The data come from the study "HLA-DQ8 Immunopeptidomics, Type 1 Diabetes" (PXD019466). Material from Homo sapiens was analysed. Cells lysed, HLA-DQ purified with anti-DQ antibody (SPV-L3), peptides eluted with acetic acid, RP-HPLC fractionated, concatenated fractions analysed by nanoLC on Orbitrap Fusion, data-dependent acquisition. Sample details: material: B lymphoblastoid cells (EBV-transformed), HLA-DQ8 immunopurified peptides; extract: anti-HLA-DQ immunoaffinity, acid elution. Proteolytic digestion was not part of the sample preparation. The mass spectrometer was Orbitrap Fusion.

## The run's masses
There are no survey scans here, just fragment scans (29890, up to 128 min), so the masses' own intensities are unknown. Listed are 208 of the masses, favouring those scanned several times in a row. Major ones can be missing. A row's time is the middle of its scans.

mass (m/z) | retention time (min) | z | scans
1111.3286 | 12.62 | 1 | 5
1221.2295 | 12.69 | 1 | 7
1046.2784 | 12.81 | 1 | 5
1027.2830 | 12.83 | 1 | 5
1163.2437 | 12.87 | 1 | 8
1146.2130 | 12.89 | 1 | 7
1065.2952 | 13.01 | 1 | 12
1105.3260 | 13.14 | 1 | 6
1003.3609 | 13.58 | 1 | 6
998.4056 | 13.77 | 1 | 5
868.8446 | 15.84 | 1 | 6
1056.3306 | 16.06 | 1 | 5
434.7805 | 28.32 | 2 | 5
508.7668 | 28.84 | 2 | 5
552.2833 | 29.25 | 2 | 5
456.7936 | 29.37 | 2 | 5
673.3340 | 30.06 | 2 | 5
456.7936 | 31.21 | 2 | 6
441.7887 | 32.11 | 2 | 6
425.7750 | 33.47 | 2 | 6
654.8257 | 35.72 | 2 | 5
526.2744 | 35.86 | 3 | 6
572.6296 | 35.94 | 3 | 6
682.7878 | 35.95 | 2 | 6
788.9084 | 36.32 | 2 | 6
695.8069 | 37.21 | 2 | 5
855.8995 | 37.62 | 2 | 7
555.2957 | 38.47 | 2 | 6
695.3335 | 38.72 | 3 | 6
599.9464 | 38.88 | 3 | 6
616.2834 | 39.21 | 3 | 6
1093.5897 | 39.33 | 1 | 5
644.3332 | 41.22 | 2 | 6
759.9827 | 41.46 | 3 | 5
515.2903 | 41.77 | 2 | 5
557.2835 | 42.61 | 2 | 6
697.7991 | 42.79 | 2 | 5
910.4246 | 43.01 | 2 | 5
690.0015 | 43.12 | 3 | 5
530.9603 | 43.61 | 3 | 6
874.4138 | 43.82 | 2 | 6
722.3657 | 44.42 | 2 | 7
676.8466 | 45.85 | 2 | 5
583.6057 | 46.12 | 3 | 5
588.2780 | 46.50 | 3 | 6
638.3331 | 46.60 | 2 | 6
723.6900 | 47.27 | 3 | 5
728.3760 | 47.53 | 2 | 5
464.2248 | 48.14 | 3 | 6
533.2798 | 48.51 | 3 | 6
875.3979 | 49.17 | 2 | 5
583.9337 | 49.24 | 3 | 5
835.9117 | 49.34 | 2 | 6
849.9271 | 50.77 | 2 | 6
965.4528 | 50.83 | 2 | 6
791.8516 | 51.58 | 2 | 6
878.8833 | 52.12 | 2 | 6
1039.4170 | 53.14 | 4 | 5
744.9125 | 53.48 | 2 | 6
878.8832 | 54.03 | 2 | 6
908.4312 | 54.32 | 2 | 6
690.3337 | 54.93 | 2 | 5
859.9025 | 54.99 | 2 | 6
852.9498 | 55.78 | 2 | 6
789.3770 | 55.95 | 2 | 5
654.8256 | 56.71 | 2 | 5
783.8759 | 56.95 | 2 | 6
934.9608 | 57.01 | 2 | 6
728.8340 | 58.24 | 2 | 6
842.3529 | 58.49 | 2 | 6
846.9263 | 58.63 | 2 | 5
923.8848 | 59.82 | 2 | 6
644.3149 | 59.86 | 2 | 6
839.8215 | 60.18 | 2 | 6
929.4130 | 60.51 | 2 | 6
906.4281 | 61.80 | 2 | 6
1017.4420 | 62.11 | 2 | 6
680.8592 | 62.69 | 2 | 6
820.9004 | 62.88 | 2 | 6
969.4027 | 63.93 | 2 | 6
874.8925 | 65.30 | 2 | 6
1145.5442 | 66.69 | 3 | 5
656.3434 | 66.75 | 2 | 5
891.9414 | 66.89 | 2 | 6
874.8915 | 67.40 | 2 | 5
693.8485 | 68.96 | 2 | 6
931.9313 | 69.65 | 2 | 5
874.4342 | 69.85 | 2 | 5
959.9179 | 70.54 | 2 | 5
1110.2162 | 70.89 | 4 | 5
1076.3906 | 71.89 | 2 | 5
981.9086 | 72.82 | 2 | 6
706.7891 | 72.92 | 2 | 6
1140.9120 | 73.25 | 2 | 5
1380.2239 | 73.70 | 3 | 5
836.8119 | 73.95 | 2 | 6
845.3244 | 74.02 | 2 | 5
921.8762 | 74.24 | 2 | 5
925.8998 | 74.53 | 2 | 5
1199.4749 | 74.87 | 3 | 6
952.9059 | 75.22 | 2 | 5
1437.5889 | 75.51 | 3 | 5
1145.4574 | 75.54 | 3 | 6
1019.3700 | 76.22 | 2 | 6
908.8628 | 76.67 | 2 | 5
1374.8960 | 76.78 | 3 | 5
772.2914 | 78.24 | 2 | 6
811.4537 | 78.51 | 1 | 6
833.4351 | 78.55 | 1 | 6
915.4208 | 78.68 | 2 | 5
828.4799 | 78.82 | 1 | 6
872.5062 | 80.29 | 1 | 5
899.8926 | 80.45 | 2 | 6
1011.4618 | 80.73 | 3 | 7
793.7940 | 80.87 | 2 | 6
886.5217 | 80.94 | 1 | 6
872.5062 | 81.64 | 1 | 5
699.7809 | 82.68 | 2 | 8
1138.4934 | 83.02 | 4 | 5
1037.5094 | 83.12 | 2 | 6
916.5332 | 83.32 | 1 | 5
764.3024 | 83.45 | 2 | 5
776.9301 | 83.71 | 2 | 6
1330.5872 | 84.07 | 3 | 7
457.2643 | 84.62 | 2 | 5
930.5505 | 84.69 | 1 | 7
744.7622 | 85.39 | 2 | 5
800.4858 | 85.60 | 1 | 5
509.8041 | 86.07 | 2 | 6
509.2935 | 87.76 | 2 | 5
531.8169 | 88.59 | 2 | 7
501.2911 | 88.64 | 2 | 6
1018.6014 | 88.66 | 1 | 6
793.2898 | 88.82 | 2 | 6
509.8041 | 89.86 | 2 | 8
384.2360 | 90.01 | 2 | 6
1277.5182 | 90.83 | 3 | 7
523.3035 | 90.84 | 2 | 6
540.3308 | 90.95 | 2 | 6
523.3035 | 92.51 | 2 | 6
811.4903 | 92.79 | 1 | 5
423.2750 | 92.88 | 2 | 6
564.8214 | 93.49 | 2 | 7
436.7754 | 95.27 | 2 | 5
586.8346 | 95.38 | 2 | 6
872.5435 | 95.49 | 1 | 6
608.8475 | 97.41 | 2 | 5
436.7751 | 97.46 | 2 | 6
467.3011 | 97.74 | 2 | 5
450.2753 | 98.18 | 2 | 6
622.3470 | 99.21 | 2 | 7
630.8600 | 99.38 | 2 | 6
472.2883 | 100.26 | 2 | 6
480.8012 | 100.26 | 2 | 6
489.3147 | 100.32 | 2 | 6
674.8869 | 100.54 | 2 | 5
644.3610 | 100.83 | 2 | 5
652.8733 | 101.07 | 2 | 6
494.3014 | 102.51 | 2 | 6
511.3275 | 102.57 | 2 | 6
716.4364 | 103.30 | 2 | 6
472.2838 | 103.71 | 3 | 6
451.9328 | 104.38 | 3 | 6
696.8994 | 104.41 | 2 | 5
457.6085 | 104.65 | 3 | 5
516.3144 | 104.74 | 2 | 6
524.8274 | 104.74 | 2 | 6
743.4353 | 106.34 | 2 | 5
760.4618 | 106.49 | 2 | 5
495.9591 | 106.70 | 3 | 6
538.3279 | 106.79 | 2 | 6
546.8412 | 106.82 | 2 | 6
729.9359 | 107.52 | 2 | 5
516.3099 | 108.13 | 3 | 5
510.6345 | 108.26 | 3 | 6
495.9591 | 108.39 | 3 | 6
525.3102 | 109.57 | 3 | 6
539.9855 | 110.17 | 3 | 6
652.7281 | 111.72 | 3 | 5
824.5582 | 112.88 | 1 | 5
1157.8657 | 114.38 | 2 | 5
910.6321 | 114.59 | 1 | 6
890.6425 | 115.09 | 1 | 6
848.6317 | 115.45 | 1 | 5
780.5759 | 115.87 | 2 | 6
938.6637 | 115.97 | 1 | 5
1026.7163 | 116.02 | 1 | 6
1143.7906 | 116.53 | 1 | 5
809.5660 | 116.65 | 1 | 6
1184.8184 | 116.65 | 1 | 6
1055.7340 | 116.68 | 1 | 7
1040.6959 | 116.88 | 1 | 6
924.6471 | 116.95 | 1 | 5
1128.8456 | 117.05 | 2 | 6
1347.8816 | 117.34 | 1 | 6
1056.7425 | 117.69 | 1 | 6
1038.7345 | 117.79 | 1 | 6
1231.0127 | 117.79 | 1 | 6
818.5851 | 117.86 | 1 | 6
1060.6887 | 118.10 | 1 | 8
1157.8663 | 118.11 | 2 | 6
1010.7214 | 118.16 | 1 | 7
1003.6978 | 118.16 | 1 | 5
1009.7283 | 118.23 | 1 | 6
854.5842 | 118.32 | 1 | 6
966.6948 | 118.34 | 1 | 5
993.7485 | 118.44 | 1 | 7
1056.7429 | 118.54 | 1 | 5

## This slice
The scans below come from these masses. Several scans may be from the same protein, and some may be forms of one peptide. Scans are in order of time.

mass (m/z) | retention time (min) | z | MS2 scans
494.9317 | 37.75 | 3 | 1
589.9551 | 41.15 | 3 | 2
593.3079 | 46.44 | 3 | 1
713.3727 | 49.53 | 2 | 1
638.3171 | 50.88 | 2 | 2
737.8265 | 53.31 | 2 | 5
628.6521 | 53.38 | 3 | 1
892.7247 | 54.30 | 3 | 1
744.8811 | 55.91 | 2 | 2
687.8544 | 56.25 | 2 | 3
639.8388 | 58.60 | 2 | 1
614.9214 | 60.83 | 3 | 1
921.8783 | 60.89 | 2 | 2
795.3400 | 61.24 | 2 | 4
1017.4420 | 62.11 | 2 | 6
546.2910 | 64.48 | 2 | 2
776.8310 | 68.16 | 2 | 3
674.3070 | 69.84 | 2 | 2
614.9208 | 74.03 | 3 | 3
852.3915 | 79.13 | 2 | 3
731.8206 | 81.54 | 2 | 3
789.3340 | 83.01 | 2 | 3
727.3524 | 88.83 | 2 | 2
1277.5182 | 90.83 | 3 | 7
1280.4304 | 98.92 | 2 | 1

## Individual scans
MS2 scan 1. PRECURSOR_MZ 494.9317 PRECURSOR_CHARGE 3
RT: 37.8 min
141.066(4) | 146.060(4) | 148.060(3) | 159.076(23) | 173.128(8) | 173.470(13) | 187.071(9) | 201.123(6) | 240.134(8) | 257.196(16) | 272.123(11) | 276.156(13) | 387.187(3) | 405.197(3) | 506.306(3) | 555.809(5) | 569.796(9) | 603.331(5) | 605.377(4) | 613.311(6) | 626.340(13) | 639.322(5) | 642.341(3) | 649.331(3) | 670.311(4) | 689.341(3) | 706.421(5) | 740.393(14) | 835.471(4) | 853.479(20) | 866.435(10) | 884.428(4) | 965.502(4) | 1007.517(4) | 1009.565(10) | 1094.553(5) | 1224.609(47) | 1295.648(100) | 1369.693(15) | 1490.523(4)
First choice: ISGDTGVIHVVEKE
ID confidence: 0.99
Source protein: Nicastrin (NCSTN, Q92542)
Peak assignments: 148.060 [y(1)] | 276.156 [y(2)] | 405.197 [y(3)] | 603.331 [y(5)] | 740.393 [y(6)] | 853.479 [y(7)] | 1009.565 [y(9)] | 555.809 [y(10)^2+] | 1369.693 [y(13)] | 201.123 [b(2)] | 387.187 [y(3)-H2O] | 835.471 [y(7)-H2O] | 240.134 [b(3)-H2O] | 173.128 [a(2)]

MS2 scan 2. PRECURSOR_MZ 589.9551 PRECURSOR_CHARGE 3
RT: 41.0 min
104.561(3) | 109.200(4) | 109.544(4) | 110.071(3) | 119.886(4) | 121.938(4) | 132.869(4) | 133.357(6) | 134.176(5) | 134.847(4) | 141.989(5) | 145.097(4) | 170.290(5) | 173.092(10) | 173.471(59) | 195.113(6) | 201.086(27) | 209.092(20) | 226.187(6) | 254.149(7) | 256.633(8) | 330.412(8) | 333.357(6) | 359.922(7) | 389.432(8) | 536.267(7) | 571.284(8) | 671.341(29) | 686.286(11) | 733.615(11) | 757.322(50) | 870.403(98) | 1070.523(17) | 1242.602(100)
First choice: EPAEVTATVLASRDDHG
ID confidence: 0.90
Source protein: Intercellular adhesion molecule 3 (ICAM3, P32942)
Peak assignments: 686.286 [y(6)] | 757.322 [y(7)] | 870.403 [y(8)] | 1070.523 [y(10)] | 571.284 [y(11)^2+] | 1242.602 [y(12)] | 671.341 [y(13)^2+] | 209.092 [b(2)-H2O] | 145.097 [internal TA-CO] | 173.092 [internal TA] | 201.086 [internal AE] | 110.071 [imm. H]

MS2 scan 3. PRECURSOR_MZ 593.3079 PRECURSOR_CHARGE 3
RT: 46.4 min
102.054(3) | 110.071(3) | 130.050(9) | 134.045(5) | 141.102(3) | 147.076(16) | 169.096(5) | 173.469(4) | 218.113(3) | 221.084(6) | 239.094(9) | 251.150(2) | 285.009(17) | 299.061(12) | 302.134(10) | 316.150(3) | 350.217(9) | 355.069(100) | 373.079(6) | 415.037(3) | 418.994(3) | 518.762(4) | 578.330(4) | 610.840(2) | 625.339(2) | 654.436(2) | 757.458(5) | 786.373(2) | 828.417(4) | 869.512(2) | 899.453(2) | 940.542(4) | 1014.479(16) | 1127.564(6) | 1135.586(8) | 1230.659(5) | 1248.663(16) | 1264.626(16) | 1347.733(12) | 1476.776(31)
First choice: IVHIDIADRSQVEPAD
ID confidence: 0.90
Source protein: Phosphatidylinositol transfer protein beta isoform (PITPNB, P48739)
Peak assignments: 134.045 [y(1)] | 302.134 [y(3)] | 350.217 [b(3)] | 578.330 [b(5)] | 1248.663 [b(11)] | 1347.733 [b(12)] | 1476.776 [b(13)] | 1230.659 [b(11)-H2O] | 102.054 [imm. E] | 110.071 [imm. H]

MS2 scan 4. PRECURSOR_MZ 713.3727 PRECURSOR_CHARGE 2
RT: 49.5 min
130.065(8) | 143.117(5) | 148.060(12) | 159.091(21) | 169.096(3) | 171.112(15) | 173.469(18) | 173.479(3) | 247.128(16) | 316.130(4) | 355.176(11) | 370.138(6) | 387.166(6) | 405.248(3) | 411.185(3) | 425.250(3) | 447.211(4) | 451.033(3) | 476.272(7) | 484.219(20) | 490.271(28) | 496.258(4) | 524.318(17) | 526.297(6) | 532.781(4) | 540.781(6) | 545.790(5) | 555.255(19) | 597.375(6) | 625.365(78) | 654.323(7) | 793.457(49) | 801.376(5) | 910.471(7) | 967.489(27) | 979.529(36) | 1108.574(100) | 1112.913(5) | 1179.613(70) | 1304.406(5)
First choice: TPGKAAVPAWEAVE
ID confidence: 0.99
Source protein: Epididymis-specific alpha-mannosidase (MAN2B2, Q9Y2E5)
Peak assignments: 148.060 [y(1)] | 247.128 [y(2)] | 447.211 [y(4)] | 801.376 [y(7)] | 526.297 [b(6)] | 625.365 [b(7)] | 793.457 [b(9)] | 979.529 [b(10)] | 490.271 [b(10)^2+] | 1108.574 [b(11)] | 1179.613 [b(12)] | 545.790 [b(11)-H2O^2+] | 171.112 [a(2)] | 169.096 [internal PA] | 316.130 [internal WE] | 355.176 [internal PAW] | 387.166 [internal AWE] | 425.250 [internal PGKAA] | 484.219 [internal PAWE] | 524.318 [internal PGKAAV] | 555.255 [internal PAWEA] | 654.323 [internal PAWEAV] | 159.091 [imm. W]

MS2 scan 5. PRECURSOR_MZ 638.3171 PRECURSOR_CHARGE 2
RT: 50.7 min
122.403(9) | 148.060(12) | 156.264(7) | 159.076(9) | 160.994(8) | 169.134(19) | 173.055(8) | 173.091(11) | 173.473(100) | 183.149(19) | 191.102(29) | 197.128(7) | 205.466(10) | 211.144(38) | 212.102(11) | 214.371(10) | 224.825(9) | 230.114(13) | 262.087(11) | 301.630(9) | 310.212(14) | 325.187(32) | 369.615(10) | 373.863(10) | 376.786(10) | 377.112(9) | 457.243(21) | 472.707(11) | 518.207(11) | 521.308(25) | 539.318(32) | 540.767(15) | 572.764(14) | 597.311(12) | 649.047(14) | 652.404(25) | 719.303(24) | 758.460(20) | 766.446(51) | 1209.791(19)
First choice: LPVGATINM(+15.99)DGTA
ID confidence: 0.99
Source protein: Excitatory amino acid transporter 3 (SLC1A1, P43005) (or a close relative)
Peak assignments: 191.102 [y(2)] | 211.144 [b(2)] | 310.212 [b(3)] | 539.318 [b(6)] | 652.404 [b(7)] | 766.446 [b(8)] | 173.091 [y(2)-H2O] | 230.114 [y(3)-H2O] | 719.303 [y(7)-H2O] | 521.308 [b(6)-H2O] | 183.149 [a(2)] | 325.187 [internal PVGA] | 377.112 [internal NM(+15.99)D]

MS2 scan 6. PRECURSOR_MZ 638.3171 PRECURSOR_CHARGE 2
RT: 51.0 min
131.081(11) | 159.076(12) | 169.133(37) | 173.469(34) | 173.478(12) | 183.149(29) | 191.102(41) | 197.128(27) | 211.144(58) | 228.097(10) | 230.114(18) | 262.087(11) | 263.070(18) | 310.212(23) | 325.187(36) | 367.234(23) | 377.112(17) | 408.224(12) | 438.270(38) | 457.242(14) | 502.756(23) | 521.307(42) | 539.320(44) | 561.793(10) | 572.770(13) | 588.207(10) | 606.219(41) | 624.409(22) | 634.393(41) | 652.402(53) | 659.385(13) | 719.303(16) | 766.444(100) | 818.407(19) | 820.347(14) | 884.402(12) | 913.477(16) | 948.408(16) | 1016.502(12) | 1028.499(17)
The same precursor as scan 5 and at about the same time. The peaks in common include scan 5's b(2), b(3), b(6), b(7), b(8) and y(2).
First choice: LPVGATINM(+15.99)DGTA
ID confidence: 0.98
Source protein: Excitatory amino acid transporter 3 (SLC1A1, P43005) (or a close relative)
Peak assignments: 191.102 [y(2)] | 211.144 [b(2)] | 310.212 [b(3)] | 367.234 [b(4)] | 438.270 [b(5)] | 539.320 [b(6)] | 652.402 [b(7)] | 766.444 [b(8)] | 913.477 [b(9)] | 1028.499 [b(10)] | 230.114 [y(3)-H2O] | 606.219 [y(6)-H2O] | 719.303 [y(7)-H2O] | 820.347 [y(8)-H2O] | 948.408 [y(10)-H2O] | 521.307 [b(6)-H2O] | 634.393 [b(7)-H2O] | 183.149 [a(2)] | 624.409 [a(7)] | 131.081 [internal GT-CO] | 159.076 [internal GT] | 169.133 [internal PV-CO] | 197.128 [internal PV] | 262.087 [internal NM(+15.99)] | 263.070 [internal M(+15.99)D] | 325.187 [internal PVGA] | 377.112 [internal NM(+15.99)D]

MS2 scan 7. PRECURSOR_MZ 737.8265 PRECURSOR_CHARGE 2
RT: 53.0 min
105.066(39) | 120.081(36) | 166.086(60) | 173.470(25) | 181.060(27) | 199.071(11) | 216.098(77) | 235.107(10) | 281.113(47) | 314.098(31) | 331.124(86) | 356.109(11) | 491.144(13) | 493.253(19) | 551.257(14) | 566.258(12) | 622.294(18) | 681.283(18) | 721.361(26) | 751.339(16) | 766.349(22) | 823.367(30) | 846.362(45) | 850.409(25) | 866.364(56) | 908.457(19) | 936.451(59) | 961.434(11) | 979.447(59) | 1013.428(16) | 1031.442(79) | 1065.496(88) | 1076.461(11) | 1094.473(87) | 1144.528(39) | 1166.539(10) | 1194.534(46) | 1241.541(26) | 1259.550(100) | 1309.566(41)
First choice: SQDLGQHGLEEDF
ID confidence: 0.99
Source protein: Serglycin (SRGN, P10124)
Peak assignments: 166.086 [y(1)] | 281.113 [y(2)] | 846.362 [y(7)] | 1031.442 [y(9)] | 1144.528 [y(10)] | 1259.550 [y(11)] | 216.098 [b(2)] | 331.124 [b(3)] | 766.349 [b(7)] | 823.367 [b(8)] | 936.451 [b(9)] | 1065.496 [b(10)] | 1194.534 [b(11)] | 1309.566 [b(12)] | 1013.428 [y(9)-H2O] | 1241.541 [y(11)-H2O] | 199.071 [b(2)-NH3] | 314.098 [b(3)-NH3] | 908.457 [a(9)] | 1166.539 [a(11)] | 120.081 [imm. F]

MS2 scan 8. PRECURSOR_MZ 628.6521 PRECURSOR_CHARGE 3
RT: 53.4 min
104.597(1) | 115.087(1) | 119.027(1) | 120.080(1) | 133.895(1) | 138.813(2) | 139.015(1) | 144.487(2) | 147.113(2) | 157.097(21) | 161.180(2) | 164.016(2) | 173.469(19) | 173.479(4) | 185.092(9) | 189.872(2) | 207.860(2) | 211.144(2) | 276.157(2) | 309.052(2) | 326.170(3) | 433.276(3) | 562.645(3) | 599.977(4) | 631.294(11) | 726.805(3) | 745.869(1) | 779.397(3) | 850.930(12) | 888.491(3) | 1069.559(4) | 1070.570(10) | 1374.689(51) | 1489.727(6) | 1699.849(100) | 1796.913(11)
First choice: SPPLDPTERFLPEEEK
ID confidence: 0.90
Source protein: KIF-binding protein (KIFBP, Q96EK5)
Peak assignments: 147.113 [y(1)] | 276.157 [y(2)] | 631.294 [y(5)] | 1374.689 [y(11)] | 1489.727 [y(12)] | 1699.849 [y(14)] | 1796.913 [y(15)] | 185.092 [b(2)] | 157.097 [a(2)] | 211.144 [internal PL] | 326.170 [internal PLD] | 120.080 [imm. F]

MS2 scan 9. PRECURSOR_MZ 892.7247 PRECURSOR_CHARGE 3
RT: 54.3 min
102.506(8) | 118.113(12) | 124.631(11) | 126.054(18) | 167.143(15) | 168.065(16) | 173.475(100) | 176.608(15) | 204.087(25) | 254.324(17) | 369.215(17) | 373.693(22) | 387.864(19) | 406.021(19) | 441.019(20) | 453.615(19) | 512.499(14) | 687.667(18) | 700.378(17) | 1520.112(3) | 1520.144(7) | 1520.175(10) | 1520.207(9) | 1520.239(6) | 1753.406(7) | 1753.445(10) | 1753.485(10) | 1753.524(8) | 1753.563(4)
First choice: no peptide assigned

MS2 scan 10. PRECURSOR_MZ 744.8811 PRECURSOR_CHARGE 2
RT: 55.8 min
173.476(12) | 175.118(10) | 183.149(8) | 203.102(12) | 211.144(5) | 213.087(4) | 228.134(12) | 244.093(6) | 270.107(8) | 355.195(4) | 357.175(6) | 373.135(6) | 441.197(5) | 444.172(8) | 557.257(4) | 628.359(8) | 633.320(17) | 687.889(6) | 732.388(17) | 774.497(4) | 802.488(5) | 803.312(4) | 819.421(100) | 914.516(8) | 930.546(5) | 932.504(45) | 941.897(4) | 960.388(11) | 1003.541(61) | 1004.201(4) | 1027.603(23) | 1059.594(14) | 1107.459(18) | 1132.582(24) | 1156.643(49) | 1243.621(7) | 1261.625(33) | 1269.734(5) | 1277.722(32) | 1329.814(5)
First choice: INEEALSVTELDR
ID confidence: 0.99
Source protein: Programmed cell death 6-interacting protein (PDCD6IP, Q8WUM4)
Peak assignments: 175.118 [y(1)] | 633.320 [y(5)] | 732.388 [y(6)] | 819.421 [y(7)] | 932.504 [y(8)] | 1003.541 [y(9)] | 1132.582 [y(10)] | 1261.625 [y(11)] | 228.134 [b(2)] | 357.175 [b(3)] | 557.257 [b(5)] | 1243.621 [y(11)-H2O] | 244.093 [internal NE] | 373.135 [internal NEE] | 444.172 [internal NEEA]

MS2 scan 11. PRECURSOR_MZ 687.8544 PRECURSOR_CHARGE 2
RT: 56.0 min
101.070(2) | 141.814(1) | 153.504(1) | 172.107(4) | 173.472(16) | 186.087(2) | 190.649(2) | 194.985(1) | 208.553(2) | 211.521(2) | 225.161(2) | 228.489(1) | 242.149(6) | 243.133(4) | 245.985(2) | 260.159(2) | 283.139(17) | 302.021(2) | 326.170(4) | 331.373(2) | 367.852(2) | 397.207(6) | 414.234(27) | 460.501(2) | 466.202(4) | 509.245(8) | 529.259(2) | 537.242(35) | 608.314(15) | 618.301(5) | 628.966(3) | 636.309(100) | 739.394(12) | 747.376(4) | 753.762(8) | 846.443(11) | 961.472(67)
First choice: VGGDHAVPLDPGQL
ID confidence: 0.90
Source protein: Sorting nexin-11 (SNX11, Q9Y5W9)
Peak assignments: 260.159 [y(2)] | 414.234 [y(4)] | 529.259 [y(5)] | 739.394 [y(7)] | 466.202 [b(5)] | 537.242 [b(6)] | 636.309 [b(7)] | 846.443 [b(9)] | 961.472 [b(10)] | 242.149 [y(2)-H2O] | 243.133 [y(2)-NH3] | 397.207 [y(4)-NH3] | 618.301 [b(7)-H2O] | 509.245 [a(6)] | 608.314 [a(7)] | 186.087 [internal GQ] | 283.139 [internal PGQ] | 326.170 [internal PLD] | 101.070 [imm. Q]

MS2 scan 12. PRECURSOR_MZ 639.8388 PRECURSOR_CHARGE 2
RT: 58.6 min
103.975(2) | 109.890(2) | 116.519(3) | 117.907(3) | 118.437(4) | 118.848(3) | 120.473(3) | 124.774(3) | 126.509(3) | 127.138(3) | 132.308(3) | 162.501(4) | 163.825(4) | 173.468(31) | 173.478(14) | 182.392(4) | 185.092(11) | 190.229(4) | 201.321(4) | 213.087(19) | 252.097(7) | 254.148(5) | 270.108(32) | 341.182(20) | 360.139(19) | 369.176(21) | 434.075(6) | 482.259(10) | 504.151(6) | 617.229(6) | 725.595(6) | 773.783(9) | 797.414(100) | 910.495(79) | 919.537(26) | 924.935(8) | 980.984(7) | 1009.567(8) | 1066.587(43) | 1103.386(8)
First choice: DPGVIPRALPDE
ID confidence: 0.90
Source protein: Palmitoyltransferase ZDHHC9 (ZDHHC9, Q9Y397)
Peak assignments: 360.139 [y(3)] | 797.414 [y(7)] | 910.495 [y(8)] | 1009.567 [y(9)] | 1066.587 [y(10)] | 213.087 [b(2)] | 270.108 [b(3)] | 369.176 [b(4)] | 482.259 [b(5)] | 919.537 [b(9)] | 252.097 [b(3)-H2O] | 185.092 [a(2)] | 341.182 [a(4)] | 254.148 [internal PGV]

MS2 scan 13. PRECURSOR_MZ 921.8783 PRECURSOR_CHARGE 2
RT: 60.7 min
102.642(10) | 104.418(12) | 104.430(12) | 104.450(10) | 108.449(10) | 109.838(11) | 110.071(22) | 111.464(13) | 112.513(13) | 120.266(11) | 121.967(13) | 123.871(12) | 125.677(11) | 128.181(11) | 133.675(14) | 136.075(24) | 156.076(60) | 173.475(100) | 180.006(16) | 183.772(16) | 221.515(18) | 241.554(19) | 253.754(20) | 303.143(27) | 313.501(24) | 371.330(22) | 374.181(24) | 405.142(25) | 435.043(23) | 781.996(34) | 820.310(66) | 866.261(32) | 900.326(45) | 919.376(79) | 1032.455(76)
First choice: M(+15.99)EQDYQLVDESDAFH
ID confidence: 0.99
Source protein: Serglycin (SRGN, P10124)
Peak assignments: 156.076 [y(1)] | 303.143 [y(2)] | 374.181 [y(3)] | 820.310 [y(7)] | 919.376 [y(8)] | 1032.455 [y(9)] | 405.142 [b(3)] | 110.071 [imm. H] | 136.075 [imm. Y]

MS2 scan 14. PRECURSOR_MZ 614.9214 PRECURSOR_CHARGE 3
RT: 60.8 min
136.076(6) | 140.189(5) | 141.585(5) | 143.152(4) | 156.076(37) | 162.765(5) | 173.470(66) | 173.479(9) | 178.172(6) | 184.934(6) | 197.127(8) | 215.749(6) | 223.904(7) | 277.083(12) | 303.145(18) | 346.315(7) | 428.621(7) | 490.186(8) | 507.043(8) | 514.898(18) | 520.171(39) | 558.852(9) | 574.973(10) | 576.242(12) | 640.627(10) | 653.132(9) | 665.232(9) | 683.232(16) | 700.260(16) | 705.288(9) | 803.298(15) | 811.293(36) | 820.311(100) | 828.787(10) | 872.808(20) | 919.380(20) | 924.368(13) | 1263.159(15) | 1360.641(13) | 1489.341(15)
Same neutral mass as scan 13, in a different charge state and at about the same time. The peaks in common include scan 13's y(1), y(2), y(7) and y(8).
First choice: M(+15.99)EQDYQLVDESDAFH
ID confidence: 0.99
Source protein: Serglycin (SRGN, P10124)
Peak assignments: 156.076 [y(1)] | 303.145 [y(2)] | 576.242 [y(5)] | 705.288 [y(6)] | 820.311 [y(7)] | 919.380 [y(8)] | 277.083 [b(2)] | 520.171 [b(4)] | 683.232 [b(5)] | 811.293 [b(6)] | 924.368 [b(7)] | 665.232 [b(5)-H2O] | 136.076 [imm. Y]

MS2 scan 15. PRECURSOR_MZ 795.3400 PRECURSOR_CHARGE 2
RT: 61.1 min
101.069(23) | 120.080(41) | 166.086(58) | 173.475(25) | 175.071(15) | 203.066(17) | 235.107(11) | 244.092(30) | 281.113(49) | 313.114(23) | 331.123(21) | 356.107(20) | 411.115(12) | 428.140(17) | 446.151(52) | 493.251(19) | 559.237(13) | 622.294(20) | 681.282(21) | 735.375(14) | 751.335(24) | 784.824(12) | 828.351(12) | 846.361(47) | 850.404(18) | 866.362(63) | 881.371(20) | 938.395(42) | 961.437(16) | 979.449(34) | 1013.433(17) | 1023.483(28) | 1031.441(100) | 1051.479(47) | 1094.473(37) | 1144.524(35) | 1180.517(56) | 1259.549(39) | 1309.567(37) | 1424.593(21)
Compared with scan 7, the neutral mass is about 115.03 Da heavier. The peaks in common include scan 7's y(1), y(2), y(7), y(9), y(10) and y(11). Moved by the same mass: scan 7's b(2) to 331.123 (b(3) here), b(3) to 446.151 (b(4) here), b(7) to 881.371 (b(8) here), b(8) to 938.395 (b(9) here), b(9) to 1051.479 (b(10) here).
First choice: DSQDLGQHGLEEDF
ID confidence: 0.99
Source protein: Serglycin (SRGN, P10124)
Peak assignments: 166.086 [y(1)] | 281.113 [y(2)] | 846.361 [y(7)] | 1031.441 [y(9)] | 1144.524 [y(10)] | 1259.549 [y(11)] | 203.066 [b(2)] | 331.123 [b(3)] | 446.151 [b(4)] | 559.237 [b(5)] | 881.371 [b(8)] | 938.395 [b(9)] | 1051.479 [b(10)] | 1180.517 [b(11)] | 1309.567 [b(12)] | 1424.593 [b(13)] | 828.351 [y(7)-H2O] | 1013.433 [y(9)-H2O] | 313.114 [b(3)-H2O] | 428.140 [b(4)-H2O] | 175.071 [a(2)] | 1023.483 [a(10)] | 244.092 [internal QD] | 120.080 [imm. F]

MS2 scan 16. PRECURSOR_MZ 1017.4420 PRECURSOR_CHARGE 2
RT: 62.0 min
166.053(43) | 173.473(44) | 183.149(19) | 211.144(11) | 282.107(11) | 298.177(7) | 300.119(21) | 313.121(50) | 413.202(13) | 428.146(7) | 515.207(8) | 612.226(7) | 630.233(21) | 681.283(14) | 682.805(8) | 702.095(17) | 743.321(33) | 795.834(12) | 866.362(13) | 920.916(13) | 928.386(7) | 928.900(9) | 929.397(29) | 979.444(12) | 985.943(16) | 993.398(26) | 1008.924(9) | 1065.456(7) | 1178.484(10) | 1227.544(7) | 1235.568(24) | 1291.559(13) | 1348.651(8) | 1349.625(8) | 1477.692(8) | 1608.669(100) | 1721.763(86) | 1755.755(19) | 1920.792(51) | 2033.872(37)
First choice: LPSDSQDLGQHGLEEDFM(+15.99)
ID confidence: 0.99
Source protein: Serglycin (SRGN, P10124)
Peak assignments: 166.053 [y(1)] | 313.121 [y(2)] | 428.146 [y(3)] | 993.398 [y(8)] | 1178.484 [y(10)] | 1291.559 [y(11)] | 1920.792 [y(17)] | 211.144 [b(2)] | 298.177 [b(3)] | 413.202 [b(4)] | 743.321 [b(7)] | 1235.568 [b(12)] | 1348.651 [b(13)] | 1477.692 [b(14)] | 1721.763 [b(16)] | 929.397 [y(8)-CH4SO] | 183.149 [a(2)] | 1008.924 [parent-NH3^2+] | 2033.872 [parent] | 282.107 [internal PSD-H2O] | 300.119 [internal PSD] | 515.207 [internal PSDSQ] | 630.233 [internal PSDSQD]

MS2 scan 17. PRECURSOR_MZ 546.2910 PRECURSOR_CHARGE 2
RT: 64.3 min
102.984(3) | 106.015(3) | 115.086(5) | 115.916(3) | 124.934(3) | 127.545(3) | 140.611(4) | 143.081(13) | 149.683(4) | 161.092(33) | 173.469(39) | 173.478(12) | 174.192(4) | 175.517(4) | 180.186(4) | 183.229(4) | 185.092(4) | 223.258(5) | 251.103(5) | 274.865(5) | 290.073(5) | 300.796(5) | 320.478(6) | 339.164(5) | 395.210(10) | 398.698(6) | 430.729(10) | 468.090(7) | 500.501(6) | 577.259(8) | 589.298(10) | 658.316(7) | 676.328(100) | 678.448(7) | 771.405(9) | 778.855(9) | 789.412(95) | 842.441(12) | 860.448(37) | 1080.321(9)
First choice: SPTAYGVIAAAA
ID confidence: 0.98
Source protein: CD320 antigen (CD320, Q9NPF0)
Peak assignments: 161.092 [y(2)] | 185.092 [b(2)] | 577.259 [b(6)] | 676.328 [b(7)] | 789.412 [b(8)] | 860.448 [b(9)] | 143.081 [y(2)-H2O] | 339.164 [b(4)-H2O] | 658.316 [b(7)-H2O] | 771.405 [b(8)-H2O] | 842.441 [b(9)-H2O] | 589.298 [internal PTAYGV]

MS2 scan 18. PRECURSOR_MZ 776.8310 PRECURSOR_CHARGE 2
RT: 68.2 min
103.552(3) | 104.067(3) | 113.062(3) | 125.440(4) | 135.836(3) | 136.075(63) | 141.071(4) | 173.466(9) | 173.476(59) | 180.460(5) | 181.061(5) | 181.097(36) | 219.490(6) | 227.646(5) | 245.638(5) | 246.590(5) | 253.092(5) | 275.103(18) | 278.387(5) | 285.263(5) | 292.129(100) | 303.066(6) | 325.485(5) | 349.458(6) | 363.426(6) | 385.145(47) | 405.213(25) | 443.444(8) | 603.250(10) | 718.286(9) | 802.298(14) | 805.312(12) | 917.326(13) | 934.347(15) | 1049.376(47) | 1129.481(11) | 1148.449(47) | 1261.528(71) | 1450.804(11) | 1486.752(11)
First choice: YQLVDESDAFHDN
ID confidence: 0.99
Source protein: Serglycin (SRGN, P10124)
Peak assignments: 385.145 [y(3)] | 603.250 [y(5)] | 718.286 [y(6)] | 805.312 [y(7)] | 934.347 [y(8)] | 1049.376 [y(9)] | 1148.449 [y(10)] | 1261.528 [y(11)] | 292.129 [b(2)] | 405.213 [b(3)] | 917.326 [y(8)-NH3] | 275.103 [b(2)-NH3] | 253.092 [internal HD] | 136.075 [imm. Y]

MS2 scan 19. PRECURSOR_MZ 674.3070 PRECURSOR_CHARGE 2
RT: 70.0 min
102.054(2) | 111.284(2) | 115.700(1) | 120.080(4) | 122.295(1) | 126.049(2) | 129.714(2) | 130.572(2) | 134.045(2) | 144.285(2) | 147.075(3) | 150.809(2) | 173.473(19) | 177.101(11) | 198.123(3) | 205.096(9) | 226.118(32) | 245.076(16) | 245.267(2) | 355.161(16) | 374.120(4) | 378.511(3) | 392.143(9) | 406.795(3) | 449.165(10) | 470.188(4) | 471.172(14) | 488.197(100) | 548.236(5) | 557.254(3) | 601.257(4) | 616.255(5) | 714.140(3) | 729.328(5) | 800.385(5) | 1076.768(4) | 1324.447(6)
First choice: GFEDVAIGAPQED
ID confidence: 0.99
Source protein: Integrin alpha-4 (ITGA4, P13612)
Peak assignments: 134.045 [y(1)] | 488.197 [y(4)] | 616.255 [y(6)] | 205.096 [b(2)] | 449.165 [b(4)] | 548.236 [b(5)] | 245.076 [y(2)-H2O] | 374.120 [y(3)-NH3] | 470.188 [y(4)-H2O] | 471.172 [y(4)-NH3] | 601.257 [b(6)-H2O] | 177.101 [a(2)] | 198.123 [internal PQ-CO] | 226.118 [internal PQ] | 355.161 [internal PQE] | 392.143 [internal FED] | 102.054 [imm. E] | 120.080 [imm. F]

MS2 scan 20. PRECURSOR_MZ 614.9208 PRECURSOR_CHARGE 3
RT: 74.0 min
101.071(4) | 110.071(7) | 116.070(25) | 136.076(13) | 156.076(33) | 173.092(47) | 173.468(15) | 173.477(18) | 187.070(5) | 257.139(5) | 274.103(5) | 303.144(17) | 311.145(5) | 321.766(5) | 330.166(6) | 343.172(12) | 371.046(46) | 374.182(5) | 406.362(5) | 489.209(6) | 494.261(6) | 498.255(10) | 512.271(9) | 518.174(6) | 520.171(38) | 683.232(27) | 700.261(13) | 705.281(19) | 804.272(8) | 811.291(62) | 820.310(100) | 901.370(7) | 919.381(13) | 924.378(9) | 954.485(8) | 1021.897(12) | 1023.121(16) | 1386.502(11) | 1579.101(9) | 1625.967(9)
Same neutral mass as scan 13, in a different charge state, but 13 min later. The peaks in common include scan 13's y(1), y(2), y(3), y(7) and y(8).
First choice: M(+15.99)EQDYQLVDESDAFH
ID confidence: 0.99
Source protein: Serglycin (SRGN, P10124)
Peak assignments: 156.076 [y(1)] | 303.144 [y(2)] | 374.182 [y(3)] | 489.209 [y(4)] | 705.281 [y(6)] | 820.310 [y(7)] | 919.381 [y(8)] | 520.171 [b(4)] | 683.232 [b(5)] | 811.291 [b(6)] | 924.378 [b(7)] | 901.370 [y(8)-H2O] | 187.070 [internal DA] | 274.103 [internal SDA] | 101.071 [imm. Q] | 110.071 [imm. H] | 136.076 [imm. Y]

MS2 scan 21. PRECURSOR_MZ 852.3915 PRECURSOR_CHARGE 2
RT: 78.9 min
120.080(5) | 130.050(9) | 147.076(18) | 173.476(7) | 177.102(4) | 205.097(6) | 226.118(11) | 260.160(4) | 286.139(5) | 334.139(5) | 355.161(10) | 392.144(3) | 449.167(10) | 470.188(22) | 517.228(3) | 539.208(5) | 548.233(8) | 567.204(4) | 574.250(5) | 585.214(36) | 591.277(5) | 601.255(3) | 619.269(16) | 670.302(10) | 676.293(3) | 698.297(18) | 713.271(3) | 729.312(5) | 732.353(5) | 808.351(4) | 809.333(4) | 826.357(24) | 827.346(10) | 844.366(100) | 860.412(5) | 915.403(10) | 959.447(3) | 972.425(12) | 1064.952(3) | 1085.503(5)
Compared with scan 19, this peptide measures about 356.17 Da heavier. Recurring here: scan 19's b(2), b(4) and b(5). Moved by the same mass: that scan's y(4) to 844.366 (y(7) here), y(6) to 972.425 (y(9) here).
First choice: GFEDVAIGAPQEDDLQ
ID confidence: 0.99
Source protein: Integrin alpha-4 (ITGA4, P13612)
Peak assignments: 147.076 [y(1)] | 260.160 [y(2)] | 844.366 [y(7)] | 915.403 [y(8)] | 972.425 [y(9)] | 1085.503 [y(10)] | 205.097 [b(2)] | 334.139 [b(3)] | 449.167 [b(4)] | 548.233 [b(5)] | 619.269 [b(6)] | 732.353 [b(7)] | 860.412 [b(9)] | 130.050 [y(1)-NH3] | 826.357 [y(7)-H2O] | 827.346 [y(7)-NH3] | 601.255 [b(6)-H2O] | 177.102 [a(2)] | 591.277 [a(6)] | 226.118 [internal PQ] | 286.139 [internal DVA] | 355.161 [internal PQE] | 392.144 [internal FED] | 470.188 [internal PQED] | 585.214 [internal PQEDD] | 698.297 [internal PQEDDL] | 120.080 [imm. F]

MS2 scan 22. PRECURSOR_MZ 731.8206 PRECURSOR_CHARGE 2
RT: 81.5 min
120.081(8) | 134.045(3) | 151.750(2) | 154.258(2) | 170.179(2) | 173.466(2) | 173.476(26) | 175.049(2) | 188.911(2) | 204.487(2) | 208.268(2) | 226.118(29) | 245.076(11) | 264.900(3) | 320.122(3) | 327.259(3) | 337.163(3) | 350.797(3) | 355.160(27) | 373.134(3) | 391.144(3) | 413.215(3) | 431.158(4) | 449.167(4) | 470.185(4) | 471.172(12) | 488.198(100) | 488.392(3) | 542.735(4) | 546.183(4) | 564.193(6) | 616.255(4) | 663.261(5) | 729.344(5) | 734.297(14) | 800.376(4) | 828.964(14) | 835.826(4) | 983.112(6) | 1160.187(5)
Relative to scan 19, the neutral mass is about 115.03 Da heavier. The peaks in common include scan 19's y(1), y(4) and y(6). Moved by the same mass: scan 19's b(2) to 320.122 (b(3) here), b(4) to 564.193 (b(5) here), b(5) to 663.261 (b(6) here).
First choice: DGFEDVAIGAPQED
ID confidence: 0.99
Source protein: Integrin alpha-4 (ITGA4, P13612)
Peak assignments: 134.045 [y(1)] | 391.144 [y(3)] | 488.198 [y(4)] | 616.255 [y(6)] | 729.344 [y(7)] | 800.376 [y(8)] | 320.122 [b(3)] | 449.167 [b(4)] | 564.193 [b(5)] | 663.261 [b(6)] | 734.297 [b(7)] | 245.076 [y(2)-H2O] | 373.134 [y(3)-H2O] | 470.185 [y(4)-H2O] | 471.172 [y(4)-NH3] | 431.158 [b(4)-H2O] | 546.183 [b(5)-H2O] | 226.118 [internal PQ] | 355.160 [internal PQE] | 120.081 [imm. F]

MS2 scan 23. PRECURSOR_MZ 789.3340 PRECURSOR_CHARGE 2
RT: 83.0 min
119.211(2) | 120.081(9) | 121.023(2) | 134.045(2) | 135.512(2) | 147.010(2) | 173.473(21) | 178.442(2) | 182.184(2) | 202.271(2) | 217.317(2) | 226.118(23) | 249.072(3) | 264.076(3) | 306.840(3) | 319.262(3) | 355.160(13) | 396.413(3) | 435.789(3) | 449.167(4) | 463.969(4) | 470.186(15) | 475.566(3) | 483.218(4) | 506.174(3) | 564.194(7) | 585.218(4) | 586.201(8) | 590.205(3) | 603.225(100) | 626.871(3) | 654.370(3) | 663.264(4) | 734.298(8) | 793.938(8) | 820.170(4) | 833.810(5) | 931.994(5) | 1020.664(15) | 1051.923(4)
Compared with scan 22, this peptide measures about 115.03 Da heavier. The peaks in common include scan 22's b(4), b(5), b(6), b(7) and y(1). Moved by the same mass: that scan's y(3) to 506.174 (y(4) here), y(4) to 603.225 (y(5) here).
First choice: DGFEDVAIGAPQEDD
ID confidence: 0.99
Source protein: Integrin alpha-4 (ITGA4, P13612)
Peak assignments: 134.045 [y(1)] | 249.072 [y(2)] | 506.174 [y(4)] | 603.225 [y(5)] | 449.167 [b(4)] | 564.194 [b(5)] | 663.264 [b(6)] | 734.298 [b(7)] | 585.218 [y(5)-H2O] | 586.201 [y(5)-NH3] | 226.118 [internal PQ] | 355.160 [internal PQE] | 470.186 [internal PQED] | 120.081 [imm. F]

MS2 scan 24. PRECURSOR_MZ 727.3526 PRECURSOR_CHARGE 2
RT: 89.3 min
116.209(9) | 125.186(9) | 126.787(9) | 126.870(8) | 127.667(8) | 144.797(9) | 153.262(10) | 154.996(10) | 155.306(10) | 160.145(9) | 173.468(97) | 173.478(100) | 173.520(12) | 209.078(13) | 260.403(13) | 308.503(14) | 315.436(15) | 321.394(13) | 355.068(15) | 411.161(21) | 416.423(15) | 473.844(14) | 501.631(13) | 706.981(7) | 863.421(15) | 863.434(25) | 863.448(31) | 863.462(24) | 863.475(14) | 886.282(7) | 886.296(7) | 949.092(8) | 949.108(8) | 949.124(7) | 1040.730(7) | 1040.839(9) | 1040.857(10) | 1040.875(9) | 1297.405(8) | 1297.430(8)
First choice: not identified

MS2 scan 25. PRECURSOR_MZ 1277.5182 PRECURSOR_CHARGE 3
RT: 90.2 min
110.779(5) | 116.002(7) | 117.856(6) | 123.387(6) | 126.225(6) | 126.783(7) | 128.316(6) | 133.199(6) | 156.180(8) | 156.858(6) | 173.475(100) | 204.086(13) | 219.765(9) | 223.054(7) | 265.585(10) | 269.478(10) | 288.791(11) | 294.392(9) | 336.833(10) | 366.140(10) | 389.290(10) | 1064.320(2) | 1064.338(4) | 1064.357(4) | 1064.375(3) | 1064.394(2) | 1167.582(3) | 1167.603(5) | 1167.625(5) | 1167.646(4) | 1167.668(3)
First choice: not identified

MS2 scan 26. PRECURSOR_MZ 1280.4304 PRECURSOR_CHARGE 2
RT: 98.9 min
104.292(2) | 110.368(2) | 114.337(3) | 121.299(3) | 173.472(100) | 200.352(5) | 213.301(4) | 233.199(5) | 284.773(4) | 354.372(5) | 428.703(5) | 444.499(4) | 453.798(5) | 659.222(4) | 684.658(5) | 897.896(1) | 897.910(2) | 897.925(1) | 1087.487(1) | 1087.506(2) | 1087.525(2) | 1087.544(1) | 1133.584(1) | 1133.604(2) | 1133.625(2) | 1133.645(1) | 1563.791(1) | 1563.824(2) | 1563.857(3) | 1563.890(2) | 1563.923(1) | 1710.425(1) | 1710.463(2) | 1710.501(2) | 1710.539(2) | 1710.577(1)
First choice: no reliable match

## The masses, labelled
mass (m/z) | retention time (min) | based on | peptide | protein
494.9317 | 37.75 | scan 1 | ISGDTGVIHVVEKE | NCSTN
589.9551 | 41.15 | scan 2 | EPAEVTATVLASRDDHG | ICAM3
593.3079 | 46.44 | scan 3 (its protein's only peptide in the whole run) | IVHIDIADRSQVEPAD | PITPNB (rests on one peptide)
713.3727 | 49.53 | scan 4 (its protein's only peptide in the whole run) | TPGKAAVPAWEAVE | MAN2B2 (rests on one peptide)
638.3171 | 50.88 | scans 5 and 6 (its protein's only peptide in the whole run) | LPVGATINM(+15.99)DGTA | SLC1A1 (or a close relative) (rests on one peptide)
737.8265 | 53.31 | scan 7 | SQDLGQHGLEEDF | SRGN
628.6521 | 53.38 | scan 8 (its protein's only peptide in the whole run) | SPPLDPTERFLPEEEK | KIFBP (rests on one peptide)
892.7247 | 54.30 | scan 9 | unknown | -
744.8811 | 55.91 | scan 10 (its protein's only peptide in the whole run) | INEEALSVTELDR | PDCD6IP (rests on one peptide)
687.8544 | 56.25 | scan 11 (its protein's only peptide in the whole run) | VGGDHAVPLDPGQL | SNX11 (rests on one peptide)
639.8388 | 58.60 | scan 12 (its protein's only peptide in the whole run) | DPGVIPRALPDE | ZDHHC9 (rests on one peptide)
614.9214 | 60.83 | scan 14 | M(+15.99)EQDYQLVDESDAFH | SRGN
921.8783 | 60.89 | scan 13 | M(+15.99)EQDYQLVDESDAFH | SRGN
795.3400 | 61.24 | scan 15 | DSQDLGQHGLEEDF | SRGN
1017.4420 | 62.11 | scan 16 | LPSDSQDLGQHGLEEDFM(+15.99) | SRGN
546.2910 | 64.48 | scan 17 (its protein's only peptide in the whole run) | SPTAYGVIAAAA | CD320 (rests on one peptide)
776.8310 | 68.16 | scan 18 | YQLVDESDAFHDN | SRGN
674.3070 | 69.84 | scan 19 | GFEDVAIGAPQED | ITGA4
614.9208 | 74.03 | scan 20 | M(+15.99)EQDYQLVDESDAFH | SRGN
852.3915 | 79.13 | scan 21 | GFEDVAIGAPQEDDLQ | ITGA4
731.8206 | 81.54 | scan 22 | DGFEDVAIGAPQED | ITGA4
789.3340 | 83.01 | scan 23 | DGFEDVAIGAPQEDD | ITGA4
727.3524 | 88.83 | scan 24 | unknown | -
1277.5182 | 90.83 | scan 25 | unknown | -
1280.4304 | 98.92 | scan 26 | unknown | -

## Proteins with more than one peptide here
- Scans 7, 13, 14, 15, 16, 18 and 20: 5 peptides of Serglycin (SRGN, P10124). These scans cover residues 116-132 and 140-157 of its 158 residues.
- Scans 19, 21, 22 and 23: 4 peptides of Integrin alpha-4 (ITGA4, P13612). These scans cover residues 381-397 of its 1032 residues.